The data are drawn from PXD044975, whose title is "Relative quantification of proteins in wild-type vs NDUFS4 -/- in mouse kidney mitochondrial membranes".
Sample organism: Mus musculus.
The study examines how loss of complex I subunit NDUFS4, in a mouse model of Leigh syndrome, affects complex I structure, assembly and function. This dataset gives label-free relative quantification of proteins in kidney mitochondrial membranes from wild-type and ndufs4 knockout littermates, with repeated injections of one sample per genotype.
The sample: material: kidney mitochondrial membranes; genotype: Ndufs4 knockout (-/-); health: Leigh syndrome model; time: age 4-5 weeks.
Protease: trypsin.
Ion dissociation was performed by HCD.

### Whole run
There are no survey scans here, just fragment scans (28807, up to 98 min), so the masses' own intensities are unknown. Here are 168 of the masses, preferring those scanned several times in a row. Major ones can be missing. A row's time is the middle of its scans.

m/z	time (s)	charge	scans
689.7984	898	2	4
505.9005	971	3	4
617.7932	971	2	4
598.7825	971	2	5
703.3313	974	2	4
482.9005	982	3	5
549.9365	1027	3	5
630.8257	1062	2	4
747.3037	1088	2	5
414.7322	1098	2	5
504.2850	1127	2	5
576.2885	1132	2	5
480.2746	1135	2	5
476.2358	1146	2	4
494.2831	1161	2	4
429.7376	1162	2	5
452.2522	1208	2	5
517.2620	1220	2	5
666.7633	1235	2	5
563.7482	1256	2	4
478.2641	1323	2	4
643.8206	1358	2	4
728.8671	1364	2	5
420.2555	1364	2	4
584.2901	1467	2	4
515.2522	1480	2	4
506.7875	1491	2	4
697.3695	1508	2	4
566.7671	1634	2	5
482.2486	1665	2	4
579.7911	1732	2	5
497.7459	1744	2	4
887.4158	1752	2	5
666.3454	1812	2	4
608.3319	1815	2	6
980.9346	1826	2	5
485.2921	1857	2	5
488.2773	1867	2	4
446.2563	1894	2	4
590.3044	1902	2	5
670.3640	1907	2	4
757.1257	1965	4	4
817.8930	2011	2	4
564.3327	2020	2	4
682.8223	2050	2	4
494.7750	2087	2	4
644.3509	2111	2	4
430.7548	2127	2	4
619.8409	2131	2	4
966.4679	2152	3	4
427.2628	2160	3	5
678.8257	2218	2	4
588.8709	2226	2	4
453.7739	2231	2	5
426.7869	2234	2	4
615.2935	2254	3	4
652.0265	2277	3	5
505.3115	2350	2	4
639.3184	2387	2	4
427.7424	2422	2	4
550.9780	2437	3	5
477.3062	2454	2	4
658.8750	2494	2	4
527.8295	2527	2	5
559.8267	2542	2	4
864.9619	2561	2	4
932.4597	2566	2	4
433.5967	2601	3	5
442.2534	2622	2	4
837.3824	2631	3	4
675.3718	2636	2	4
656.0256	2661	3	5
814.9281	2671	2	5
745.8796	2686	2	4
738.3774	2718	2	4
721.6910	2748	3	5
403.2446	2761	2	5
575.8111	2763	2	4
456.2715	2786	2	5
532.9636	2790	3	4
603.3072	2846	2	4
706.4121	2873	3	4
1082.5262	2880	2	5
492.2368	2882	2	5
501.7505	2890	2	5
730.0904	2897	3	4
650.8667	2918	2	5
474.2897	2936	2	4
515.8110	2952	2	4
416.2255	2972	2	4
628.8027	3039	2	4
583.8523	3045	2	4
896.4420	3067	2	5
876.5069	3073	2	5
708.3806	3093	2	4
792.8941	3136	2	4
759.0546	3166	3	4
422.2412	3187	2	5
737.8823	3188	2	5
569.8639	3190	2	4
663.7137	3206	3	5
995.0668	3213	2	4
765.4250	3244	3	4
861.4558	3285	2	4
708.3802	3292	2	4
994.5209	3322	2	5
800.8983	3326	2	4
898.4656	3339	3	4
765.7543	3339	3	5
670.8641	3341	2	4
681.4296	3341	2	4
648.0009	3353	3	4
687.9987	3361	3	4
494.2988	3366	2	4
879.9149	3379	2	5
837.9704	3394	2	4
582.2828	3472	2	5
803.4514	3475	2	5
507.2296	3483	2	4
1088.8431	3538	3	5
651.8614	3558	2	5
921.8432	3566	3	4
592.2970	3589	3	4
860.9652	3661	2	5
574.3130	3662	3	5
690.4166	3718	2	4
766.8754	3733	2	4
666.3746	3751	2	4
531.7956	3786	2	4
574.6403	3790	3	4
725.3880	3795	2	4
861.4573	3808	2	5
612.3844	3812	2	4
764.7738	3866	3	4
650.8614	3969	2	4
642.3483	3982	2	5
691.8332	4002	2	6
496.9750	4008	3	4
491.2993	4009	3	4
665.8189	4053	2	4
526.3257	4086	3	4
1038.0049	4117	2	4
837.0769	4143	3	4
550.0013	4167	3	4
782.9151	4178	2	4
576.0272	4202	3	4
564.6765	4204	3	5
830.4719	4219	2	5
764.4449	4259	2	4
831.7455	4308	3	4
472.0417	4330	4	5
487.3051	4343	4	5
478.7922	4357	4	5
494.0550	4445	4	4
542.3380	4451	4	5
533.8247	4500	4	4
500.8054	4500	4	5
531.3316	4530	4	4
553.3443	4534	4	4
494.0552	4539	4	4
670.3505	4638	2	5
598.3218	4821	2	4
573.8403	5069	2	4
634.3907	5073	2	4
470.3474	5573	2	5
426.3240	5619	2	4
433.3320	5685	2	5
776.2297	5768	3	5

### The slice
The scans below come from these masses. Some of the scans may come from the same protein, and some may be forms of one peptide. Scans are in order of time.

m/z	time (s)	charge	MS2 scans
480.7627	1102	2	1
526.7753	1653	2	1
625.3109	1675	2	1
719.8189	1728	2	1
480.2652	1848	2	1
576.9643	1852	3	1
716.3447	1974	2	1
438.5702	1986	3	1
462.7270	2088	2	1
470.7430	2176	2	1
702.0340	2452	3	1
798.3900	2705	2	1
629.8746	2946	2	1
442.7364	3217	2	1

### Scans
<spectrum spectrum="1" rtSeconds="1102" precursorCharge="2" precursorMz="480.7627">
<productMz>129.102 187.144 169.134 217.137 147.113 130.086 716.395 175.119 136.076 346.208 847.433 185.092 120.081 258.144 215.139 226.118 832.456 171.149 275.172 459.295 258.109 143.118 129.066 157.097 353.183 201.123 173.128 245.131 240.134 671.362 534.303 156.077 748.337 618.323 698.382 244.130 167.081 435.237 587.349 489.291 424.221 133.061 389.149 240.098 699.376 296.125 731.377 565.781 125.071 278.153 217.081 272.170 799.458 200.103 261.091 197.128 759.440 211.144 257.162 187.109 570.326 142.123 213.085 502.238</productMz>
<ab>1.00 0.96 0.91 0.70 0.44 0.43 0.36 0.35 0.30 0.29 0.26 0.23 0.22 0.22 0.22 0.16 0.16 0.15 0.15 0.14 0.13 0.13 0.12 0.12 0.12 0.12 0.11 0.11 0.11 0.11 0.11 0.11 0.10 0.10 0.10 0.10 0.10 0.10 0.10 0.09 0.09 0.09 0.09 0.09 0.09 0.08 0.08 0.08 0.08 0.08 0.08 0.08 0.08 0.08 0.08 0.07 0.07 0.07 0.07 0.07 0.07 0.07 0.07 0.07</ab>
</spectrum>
Explained peaks:
- 147.113: y1
- 275.172: y2
- 346.208: y3
- 459.295: y4
- 587.349: y5
- 716.395: y6
- 847.433: y7
- 424.221: y7(2+)
- 245.131: b2
- 502.238: b4
- 129.102: y1-H2O
- 130.086: y1-NH3
- 257.162: y2-H2O
- 258.144: y2-NH3
- 570.326: y5-NH3
- 698.382: y6-H2O
- 217.137: a2
- 389.149: int MEQ
ID: IMEQIAQK, near certain

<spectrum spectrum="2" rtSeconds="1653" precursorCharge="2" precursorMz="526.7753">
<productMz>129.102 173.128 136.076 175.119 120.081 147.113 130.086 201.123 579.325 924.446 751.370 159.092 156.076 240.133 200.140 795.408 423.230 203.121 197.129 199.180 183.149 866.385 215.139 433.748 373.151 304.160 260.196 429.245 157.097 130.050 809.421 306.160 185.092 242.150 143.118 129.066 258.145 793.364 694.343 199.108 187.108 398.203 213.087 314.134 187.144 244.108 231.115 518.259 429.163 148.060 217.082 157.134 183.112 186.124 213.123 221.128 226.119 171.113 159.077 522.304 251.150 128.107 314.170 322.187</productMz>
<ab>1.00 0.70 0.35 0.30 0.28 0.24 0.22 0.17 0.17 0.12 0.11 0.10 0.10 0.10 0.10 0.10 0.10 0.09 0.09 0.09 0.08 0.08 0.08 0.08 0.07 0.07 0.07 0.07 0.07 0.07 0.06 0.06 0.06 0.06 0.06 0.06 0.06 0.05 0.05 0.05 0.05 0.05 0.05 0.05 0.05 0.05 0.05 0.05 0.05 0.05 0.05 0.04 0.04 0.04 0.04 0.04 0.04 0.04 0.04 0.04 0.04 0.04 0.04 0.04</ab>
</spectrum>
Explained peaks:
- 147.113: y1
- 260.196: y2
- 795.408: y6
- 398.203: y6(2+)
- 924.446: y7
- 258.145: b2
- 129.102: y1-H2O
- 130.086: y1-NH3
- 240.133: b2-H2O
- 518.259: precursor-NH3(2+)
- 373.151: int EGW
- 136.076: immonium Y
- 159.092: immonium W
ID: KEGWEYLK, very likely

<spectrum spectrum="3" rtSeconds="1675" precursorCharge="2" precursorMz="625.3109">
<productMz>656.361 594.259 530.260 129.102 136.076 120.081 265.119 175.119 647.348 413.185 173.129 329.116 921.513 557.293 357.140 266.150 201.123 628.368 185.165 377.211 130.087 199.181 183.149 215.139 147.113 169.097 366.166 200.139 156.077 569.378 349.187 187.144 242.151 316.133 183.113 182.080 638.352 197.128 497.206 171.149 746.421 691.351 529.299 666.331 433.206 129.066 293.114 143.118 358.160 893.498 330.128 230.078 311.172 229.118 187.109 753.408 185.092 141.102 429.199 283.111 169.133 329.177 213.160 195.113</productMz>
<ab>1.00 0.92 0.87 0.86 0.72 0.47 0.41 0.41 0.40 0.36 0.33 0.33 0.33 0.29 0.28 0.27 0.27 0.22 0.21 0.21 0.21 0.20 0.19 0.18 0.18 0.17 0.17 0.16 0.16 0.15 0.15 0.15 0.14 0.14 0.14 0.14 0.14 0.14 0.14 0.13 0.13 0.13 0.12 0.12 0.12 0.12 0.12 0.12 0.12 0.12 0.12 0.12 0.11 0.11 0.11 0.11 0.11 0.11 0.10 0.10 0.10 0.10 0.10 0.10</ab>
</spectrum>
Explained peaks:
- 182.080: y1
- 329.116: y2
- 497.206: y4
- 594.259: y5
- 200.139: b2
- 557.293: b5
- 656.361: b6
- 753.408: b7
- 377.211: b7(2+)
- 265.119: y2-CH4SO
- 433.206: y4-CH4SO
- 530.260: y5-CH4SO
- 183.113: b2-NH3
- 311.172: b3-H2O
- 638.352: b6-H2O
- 529.299: a5
- 628.368: a6
- 266.150: int PPA
- 316.133: int PAM[Oxidation]
- 330.128: int AEE
- 358.160: int EEV
- 413.185: int PPAM[Oxidation]
- 429.199: int AEEV
- 136.076: immonium Y
ID: KAEEVVPPAM[Oxidation]Y, near certain

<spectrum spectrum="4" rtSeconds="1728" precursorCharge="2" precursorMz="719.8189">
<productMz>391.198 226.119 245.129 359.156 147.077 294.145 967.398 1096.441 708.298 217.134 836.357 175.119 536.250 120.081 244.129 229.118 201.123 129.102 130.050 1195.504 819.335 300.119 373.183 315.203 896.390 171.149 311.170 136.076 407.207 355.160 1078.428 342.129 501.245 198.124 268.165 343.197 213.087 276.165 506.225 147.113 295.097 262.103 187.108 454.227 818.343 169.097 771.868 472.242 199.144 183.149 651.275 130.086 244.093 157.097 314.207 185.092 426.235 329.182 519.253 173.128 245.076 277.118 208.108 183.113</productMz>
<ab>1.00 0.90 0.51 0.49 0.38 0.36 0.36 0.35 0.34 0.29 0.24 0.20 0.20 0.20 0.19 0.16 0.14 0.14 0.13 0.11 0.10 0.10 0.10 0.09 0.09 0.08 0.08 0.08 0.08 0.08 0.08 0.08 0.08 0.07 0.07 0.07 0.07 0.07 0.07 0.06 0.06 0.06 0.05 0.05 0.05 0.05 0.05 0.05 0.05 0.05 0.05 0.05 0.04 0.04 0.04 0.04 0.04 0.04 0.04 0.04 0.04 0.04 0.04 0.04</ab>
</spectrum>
Explained peaks:
- 175.119: y1
- 276.165: y2
- 407.207: y3
- 536.250: y4
- 651.275: y5
- 708.298: y6
- 836.357: y7
- 967.398: y8
- 1096.441: y9
- 1195.504: y10
- 244.129: b3
- 343.197: b4
- 472.242: b5
- 818.343: y7-H2O
- 819.335: y7-NH3
- 1078.428: y9-H2O
- 226.119: b3-H2O
- 454.227: b5-H2O
- 315.203: a4
ID: GSVVEMQGDEMTR, near certain

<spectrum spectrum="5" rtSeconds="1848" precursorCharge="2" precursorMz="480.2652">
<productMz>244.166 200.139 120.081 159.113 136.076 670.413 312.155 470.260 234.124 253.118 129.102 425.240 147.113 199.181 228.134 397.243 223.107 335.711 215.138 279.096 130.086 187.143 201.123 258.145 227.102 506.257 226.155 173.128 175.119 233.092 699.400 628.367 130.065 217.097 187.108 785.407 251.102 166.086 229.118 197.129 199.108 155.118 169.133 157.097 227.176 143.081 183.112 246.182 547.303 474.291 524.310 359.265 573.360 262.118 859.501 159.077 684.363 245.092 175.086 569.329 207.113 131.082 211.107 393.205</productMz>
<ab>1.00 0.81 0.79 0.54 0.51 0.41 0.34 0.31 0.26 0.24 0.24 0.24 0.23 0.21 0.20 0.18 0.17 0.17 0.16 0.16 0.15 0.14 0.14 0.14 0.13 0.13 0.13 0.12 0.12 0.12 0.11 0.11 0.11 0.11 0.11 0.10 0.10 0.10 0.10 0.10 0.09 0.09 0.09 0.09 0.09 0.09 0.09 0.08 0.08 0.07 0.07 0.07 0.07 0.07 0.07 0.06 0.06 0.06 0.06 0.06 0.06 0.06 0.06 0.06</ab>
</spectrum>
Explained peaks:
- 147.113: y1
- 246.182: y2
- 359.265: y3
- 474.291: y4
- 573.360: y5
- 670.413: y6
- 335.711: y6(2+)
- 159.077: b2
- 129.102: y1-H2O
- 130.086: y1-NH3
- 131.082: a2
ID: ASMPVDIVK, very likely

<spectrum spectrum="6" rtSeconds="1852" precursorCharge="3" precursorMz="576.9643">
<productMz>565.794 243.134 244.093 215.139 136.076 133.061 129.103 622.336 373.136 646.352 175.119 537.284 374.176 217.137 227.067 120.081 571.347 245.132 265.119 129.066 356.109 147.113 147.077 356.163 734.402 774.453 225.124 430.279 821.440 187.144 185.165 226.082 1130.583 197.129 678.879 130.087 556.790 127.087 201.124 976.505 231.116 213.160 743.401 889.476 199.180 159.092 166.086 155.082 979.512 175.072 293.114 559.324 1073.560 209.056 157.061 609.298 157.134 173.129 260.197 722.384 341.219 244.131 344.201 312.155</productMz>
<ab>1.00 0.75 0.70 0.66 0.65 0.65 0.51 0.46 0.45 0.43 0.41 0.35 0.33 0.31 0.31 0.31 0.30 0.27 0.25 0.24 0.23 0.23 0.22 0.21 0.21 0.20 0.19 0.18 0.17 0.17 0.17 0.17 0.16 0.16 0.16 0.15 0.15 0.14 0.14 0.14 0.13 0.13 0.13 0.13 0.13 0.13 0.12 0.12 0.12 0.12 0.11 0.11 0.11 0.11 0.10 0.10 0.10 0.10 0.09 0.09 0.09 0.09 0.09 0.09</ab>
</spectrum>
Explained peaks:
- 175.119: y1
- 430.279: y4
- 559.324: y5
- 646.352: y6
- 774.453: y7
- 889.476: y8
- 976.505: y9
- 1073.560: y10
- 537.284: y10(2+)
- 1130.583: y11
- 565.794: y11(2+)
- 622.336: y12(2+)
- 678.879: y13(2+)
- 743.401: y14(2+)
- 244.093: b2
- 373.136: b3
- 556.790: y11-H2O(2+)
- 734.402: y14-H2O(2+)
- 226.082: b2-H2O
- 227.067: b2-NH3
- 356.109: b3-NH3
ID: DQELLGPSDKSEAALR, near certain

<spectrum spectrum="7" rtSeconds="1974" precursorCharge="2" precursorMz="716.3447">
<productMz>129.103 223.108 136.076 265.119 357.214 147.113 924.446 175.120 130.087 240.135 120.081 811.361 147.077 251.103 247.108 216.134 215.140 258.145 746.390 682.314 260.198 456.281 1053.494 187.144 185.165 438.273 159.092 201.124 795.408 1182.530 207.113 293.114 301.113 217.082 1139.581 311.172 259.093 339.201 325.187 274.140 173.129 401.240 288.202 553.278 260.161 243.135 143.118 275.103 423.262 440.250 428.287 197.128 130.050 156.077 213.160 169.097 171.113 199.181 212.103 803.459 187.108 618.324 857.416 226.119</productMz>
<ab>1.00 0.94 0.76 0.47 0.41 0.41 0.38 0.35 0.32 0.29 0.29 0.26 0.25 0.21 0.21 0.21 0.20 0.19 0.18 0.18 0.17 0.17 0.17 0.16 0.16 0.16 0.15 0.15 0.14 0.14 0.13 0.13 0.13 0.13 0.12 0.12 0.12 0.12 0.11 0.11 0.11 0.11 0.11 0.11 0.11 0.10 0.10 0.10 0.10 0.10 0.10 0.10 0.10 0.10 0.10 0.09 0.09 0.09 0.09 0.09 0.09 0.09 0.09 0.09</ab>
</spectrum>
Compared with scan 2, the neutral mass is about 379.14 Da heavier. Shared peaks include that scan's y1, y2, y6 and y7.
Explained peaks:
- 147.113: y1
- 260.198: y2
- 423.262: y3
- 795.408: y6
- 924.446: y7
- 1139.581: y9
- 293.114: b2
- 129.103: y1-H2O
- 130.087: y1-NH3
- 275.103: b2-H2O
- 265.119: a2
- 136.076: immonium Y
- 159.092: immonium W
ID: EYSKEGWEYLK, near certain

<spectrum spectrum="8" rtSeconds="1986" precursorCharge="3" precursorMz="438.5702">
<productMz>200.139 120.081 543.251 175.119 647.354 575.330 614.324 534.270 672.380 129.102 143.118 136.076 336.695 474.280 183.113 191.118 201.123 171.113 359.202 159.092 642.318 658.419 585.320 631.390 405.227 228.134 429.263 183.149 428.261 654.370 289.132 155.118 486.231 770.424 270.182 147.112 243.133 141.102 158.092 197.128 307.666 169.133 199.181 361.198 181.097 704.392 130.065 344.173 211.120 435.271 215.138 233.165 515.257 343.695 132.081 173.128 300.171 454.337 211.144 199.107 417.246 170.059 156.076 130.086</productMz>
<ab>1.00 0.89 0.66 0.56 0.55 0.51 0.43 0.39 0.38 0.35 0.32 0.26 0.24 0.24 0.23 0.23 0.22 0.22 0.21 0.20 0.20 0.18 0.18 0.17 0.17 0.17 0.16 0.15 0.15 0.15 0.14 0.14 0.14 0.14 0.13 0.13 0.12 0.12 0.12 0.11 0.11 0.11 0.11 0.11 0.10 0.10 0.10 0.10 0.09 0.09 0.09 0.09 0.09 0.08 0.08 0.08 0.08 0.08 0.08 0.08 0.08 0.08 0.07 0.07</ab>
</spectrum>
Explained peaks:
- 175.119: y1
- 361.198: y2
- 474.280: y3
- 575.330: y4
- 672.380: y5
- 336.695: y5(2+)
- 486.231: b4
- 543.251: b5
- 642.318: b6
- 158.092: y1-NH3
- 344.173: y2-NH3
- 654.370: y5-H2O
- 211.120: b2-NH3
- 515.257: a5
- 614.324: a6
- 159.092: immonium W
ID: AREEGVPTLWR, near certain

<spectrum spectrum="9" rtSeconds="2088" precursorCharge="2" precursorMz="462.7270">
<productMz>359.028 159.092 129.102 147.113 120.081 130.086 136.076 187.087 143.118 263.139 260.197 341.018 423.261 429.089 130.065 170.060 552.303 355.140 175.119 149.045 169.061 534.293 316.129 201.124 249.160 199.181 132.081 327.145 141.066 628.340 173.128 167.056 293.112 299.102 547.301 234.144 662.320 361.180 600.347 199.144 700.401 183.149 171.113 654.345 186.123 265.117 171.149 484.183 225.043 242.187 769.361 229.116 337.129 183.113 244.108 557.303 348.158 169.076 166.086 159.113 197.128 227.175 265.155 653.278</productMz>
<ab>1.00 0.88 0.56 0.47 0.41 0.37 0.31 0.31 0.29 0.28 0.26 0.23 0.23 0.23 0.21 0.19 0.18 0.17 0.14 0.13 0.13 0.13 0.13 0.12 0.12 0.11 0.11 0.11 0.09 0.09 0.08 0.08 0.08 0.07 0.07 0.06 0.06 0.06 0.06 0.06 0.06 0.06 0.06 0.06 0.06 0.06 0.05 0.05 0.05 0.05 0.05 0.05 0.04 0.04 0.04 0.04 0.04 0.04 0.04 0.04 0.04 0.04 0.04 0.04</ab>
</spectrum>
Against scan 7, the neutral mass is about 507.24 Da lighter. Shared peaks include that scan's y1, y2 and y3.
Explained peaks:
- 147.113: y1
- 260.197: y2
- 423.261: y3
- 552.303: y4
- 129.102: y1-H2O
- 130.086: y1-NH3
- 242.187: y2-H2O
- 534.293: y4-H2O
- 361.180: y5-NH3(2+)
- 169.061: b2-H2O
- 355.140: b3-H2O
- 484.183: b4-H2O
- 136.076: immonium Y
- 159.092: immonium W
ID: EGWEYLK, near certain

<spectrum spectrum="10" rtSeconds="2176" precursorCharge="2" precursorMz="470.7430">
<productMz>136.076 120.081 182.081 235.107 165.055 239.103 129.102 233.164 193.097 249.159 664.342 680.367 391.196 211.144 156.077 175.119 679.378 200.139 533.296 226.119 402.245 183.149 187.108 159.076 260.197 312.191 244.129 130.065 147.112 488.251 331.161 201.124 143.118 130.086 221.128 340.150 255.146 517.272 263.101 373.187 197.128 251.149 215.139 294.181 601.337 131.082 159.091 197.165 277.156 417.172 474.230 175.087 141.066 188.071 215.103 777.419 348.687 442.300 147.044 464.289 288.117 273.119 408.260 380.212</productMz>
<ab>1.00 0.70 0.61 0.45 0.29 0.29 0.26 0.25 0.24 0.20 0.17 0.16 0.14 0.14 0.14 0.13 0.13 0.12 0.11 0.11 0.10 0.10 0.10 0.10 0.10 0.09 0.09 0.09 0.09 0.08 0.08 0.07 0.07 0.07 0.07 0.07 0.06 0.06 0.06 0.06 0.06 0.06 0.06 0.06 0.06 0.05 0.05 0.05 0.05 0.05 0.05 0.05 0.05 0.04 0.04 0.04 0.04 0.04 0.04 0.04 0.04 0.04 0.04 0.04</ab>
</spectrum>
Explained peaks:
- 182.081: y1
- 239.103: y2
- 340.150: y3
- 244.129: b2
- 391.196: b3
- 488.251: b4
- 601.337: b5
- 226.119: b2-H2O
- 373.187: b3-H2O
- 294.181: int PLT-H2O
- 312.191: int PLT
- 120.081: immonium F
- 136.076: immonium Y
ID: KDFPLTGY, near certain

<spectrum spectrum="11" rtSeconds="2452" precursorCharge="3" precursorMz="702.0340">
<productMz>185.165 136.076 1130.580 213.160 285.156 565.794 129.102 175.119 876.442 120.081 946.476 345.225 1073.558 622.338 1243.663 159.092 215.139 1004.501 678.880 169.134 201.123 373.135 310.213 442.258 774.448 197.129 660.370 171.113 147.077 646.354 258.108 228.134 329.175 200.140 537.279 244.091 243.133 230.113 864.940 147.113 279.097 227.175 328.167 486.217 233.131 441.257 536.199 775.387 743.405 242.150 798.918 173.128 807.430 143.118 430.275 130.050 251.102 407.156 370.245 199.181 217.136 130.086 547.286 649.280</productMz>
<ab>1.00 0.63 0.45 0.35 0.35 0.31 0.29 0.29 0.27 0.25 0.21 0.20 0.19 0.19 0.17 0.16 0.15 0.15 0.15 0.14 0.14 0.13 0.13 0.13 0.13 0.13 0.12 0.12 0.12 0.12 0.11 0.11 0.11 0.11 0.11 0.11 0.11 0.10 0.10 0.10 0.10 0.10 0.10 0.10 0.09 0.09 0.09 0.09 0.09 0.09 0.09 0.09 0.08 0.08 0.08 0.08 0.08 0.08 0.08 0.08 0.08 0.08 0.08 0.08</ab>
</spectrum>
Compared with scan 6, this peptide measures about 375.21 Da heavier. The peaks in common include scan 6's y7, y10, y10(2+), y11, y11(2+), y12(2+), y13(2+) and y14(2+).
Explained peaks:
- 175.119: y1
- 430.275: y4
- 646.354: y6
- 774.448: y7
- 1073.558: y10
- 537.279: y10(2+)
- 1130.580: y11
- 565.794: y11(2+)
- 1243.663: y12
- 622.338: y12(2+)
- 678.880: y13(2+)
- 743.405: y14(2+)
- 807.430: y15(2+)
- 864.940: y16(2+)
- 946.476: y17(2+)
- 213.160: b2
- 798.918: y15-NH3(2+)
- 185.165: a2
- 143.118: int LG-CO
- 171.113: int LG
- 199.181: int LL-CO
- 215.139: int EL-CO
- 227.175: int LL
- 230.113: int QE-CO
- 243.133: int EL
- 244.091: int DQ
- 251.102: int YD-CO
- 258.108: int QE
- 279.097: int YD
- 373.135: int DQE
- 407.156: int YDQ
- 486.217: int DQEL
- 536.199: int YDQE
- 136.076: immonium Y
ID: LVYDQELLGPSDKSEAALR, near certain

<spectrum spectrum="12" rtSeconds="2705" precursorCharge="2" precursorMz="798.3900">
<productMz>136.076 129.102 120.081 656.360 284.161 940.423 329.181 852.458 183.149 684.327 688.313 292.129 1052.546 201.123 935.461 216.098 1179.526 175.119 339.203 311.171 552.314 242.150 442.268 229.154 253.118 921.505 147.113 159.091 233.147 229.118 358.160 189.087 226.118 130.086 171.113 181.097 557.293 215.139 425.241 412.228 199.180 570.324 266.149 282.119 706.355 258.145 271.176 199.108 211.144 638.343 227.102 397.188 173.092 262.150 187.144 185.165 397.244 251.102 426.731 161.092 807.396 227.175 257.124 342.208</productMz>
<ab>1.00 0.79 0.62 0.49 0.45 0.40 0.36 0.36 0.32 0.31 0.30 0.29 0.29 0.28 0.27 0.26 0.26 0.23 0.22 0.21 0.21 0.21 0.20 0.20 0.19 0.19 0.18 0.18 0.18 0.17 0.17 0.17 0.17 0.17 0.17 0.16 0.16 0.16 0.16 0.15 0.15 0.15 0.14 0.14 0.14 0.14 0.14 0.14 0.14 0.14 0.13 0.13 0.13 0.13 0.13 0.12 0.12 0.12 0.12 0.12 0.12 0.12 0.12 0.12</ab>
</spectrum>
Against scan 3, this peptide measures about 346.16 Da heavier. Recurring here: that scan's b5 and b6. Shifted by that mass: scan 3's y5 to 940.423 (y8 here).
Explained peaks:
- 253.118: y2
- 940.423: y8
- 329.181: b3
- 557.293: b5
- 656.360: b6
- 921.505: b9
- 1052.546: b10
- 311.171: b3-H2O
- 266.149: int PPA
- 358.160: int EEV
- 397.188: int PPAM
- 425.241: int EVVP
- 688.313: int PPAMYQ
- 120.081: immonium F
- 136.076: immonium Y
ID: KAEEVVPPAMYQFS, likely

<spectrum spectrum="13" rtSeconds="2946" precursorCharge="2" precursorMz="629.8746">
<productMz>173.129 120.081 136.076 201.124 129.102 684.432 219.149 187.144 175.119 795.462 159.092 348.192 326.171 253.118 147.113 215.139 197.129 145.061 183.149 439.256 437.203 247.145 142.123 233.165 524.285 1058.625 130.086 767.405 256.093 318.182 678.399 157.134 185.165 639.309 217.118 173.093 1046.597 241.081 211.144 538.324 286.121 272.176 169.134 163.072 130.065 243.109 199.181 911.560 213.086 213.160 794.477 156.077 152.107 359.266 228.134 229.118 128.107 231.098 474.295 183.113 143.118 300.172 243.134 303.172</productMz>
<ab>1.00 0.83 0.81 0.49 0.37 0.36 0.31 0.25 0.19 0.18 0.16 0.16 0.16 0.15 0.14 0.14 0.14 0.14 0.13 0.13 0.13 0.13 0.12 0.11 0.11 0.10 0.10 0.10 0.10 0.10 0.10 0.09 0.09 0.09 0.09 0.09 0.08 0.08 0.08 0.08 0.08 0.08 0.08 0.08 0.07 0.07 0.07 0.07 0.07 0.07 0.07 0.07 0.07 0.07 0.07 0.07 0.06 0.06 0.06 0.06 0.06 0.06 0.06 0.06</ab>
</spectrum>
Explained peaks:
- 147.113: y1
- 359.266: y3
- 474.295: y4
- 684.432: y6
- 911.560: y8
- 1058.625: y9
- 201.124: b2
- 348.192: b3
- 129.102: y1-H2O
- 130.086: y1-NH3
- 794.477: y7-H2O
- 795.462: y7-NH3
- 183.113: b2-H2O
- 173.129: a2
- 326.171: int PLD
- 439.256: int PLDL
- 538.324: int PLDLV
- 120.081: immonium F
ID: TVFVQPLDLVK, near certain

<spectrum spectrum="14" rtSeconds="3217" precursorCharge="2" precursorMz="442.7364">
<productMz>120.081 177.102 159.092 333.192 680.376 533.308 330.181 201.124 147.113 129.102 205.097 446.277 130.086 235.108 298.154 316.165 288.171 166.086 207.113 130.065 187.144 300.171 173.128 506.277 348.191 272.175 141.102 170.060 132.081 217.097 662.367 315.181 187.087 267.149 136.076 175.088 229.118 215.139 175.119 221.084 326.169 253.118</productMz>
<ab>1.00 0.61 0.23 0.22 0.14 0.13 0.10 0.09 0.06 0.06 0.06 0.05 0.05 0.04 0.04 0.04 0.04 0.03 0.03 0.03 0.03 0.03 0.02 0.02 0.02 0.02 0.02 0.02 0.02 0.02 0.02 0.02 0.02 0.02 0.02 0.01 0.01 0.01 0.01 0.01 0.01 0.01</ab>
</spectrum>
Explained peaks:
- 147.113: y1
- 333.192: y2
- 446.277: y3
- 533.308: y4
- 680.376: y5
- 205.097: b2
- 129.102: y1-H2O
- 130.086: y1-NH3
- 315.181: y2-H2O
- 316.165: y2-NH3
- 662.367: y5-H2O
- 187.087: b2-H2O
- 177.102: a2
- 173.128: int SL-CO
- 201.124: int SL
- 207.113: int FS-CO
- 217.097: int FS-H2O
- 235.108: int FS
- 272.175: int LW-CO
- 300.171: int LW
- 330.181: int FSL-H2O
- 348.191: int FSL
- 120.081: immonium F
- 159.092: immonium W
ID: GFFSLWK, near certain

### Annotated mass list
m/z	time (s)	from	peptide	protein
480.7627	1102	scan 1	IMEQIAQK	Slc22a1
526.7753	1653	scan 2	KEGWEYLK	Micos13
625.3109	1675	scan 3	KAEEVVPPAM[Oxidation]Y	Micos13
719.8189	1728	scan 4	GSVVEMQGDEMTR	Idh1
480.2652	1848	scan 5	ASMPVDIVK	Slc25a11
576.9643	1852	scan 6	DQELLGPSDKSEAALR	Micos13
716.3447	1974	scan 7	EYSKEGWEYLK	Micos13
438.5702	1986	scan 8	AREEGVPTLWR	Slc25a11
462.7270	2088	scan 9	EGWEYLK	Micos13
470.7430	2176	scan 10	KDFPLTGY	Ndufs3
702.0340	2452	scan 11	LVYDQELLGPSDKSEAALR	Micos13
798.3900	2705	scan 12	KAEEVVPPAMYQFS (uncertain)	Micos13, if the peptide is right
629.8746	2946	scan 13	TVFVQPLDLVK	Slc25a11
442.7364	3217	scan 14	GFFSLWK	Slc25a11

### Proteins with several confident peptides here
- Scans 2, 3, 6, 7, 9 and 11: 6 peptides of MICOS complex subunit MIC13 (Micos13, Q8R404). These scans cover residues 24-53 and 105-115 of its 119 residues. Scan 12 may belong here too.
- Scans 5, 8, 13 and 14: 4 peptides of Mitochondrial 2-oxoglutarate/malate carrier protein (Slc25a11, Q9CR62). These scans cover residues 36-46, 172-182, 236-244 and 274-280 of its 314 residues.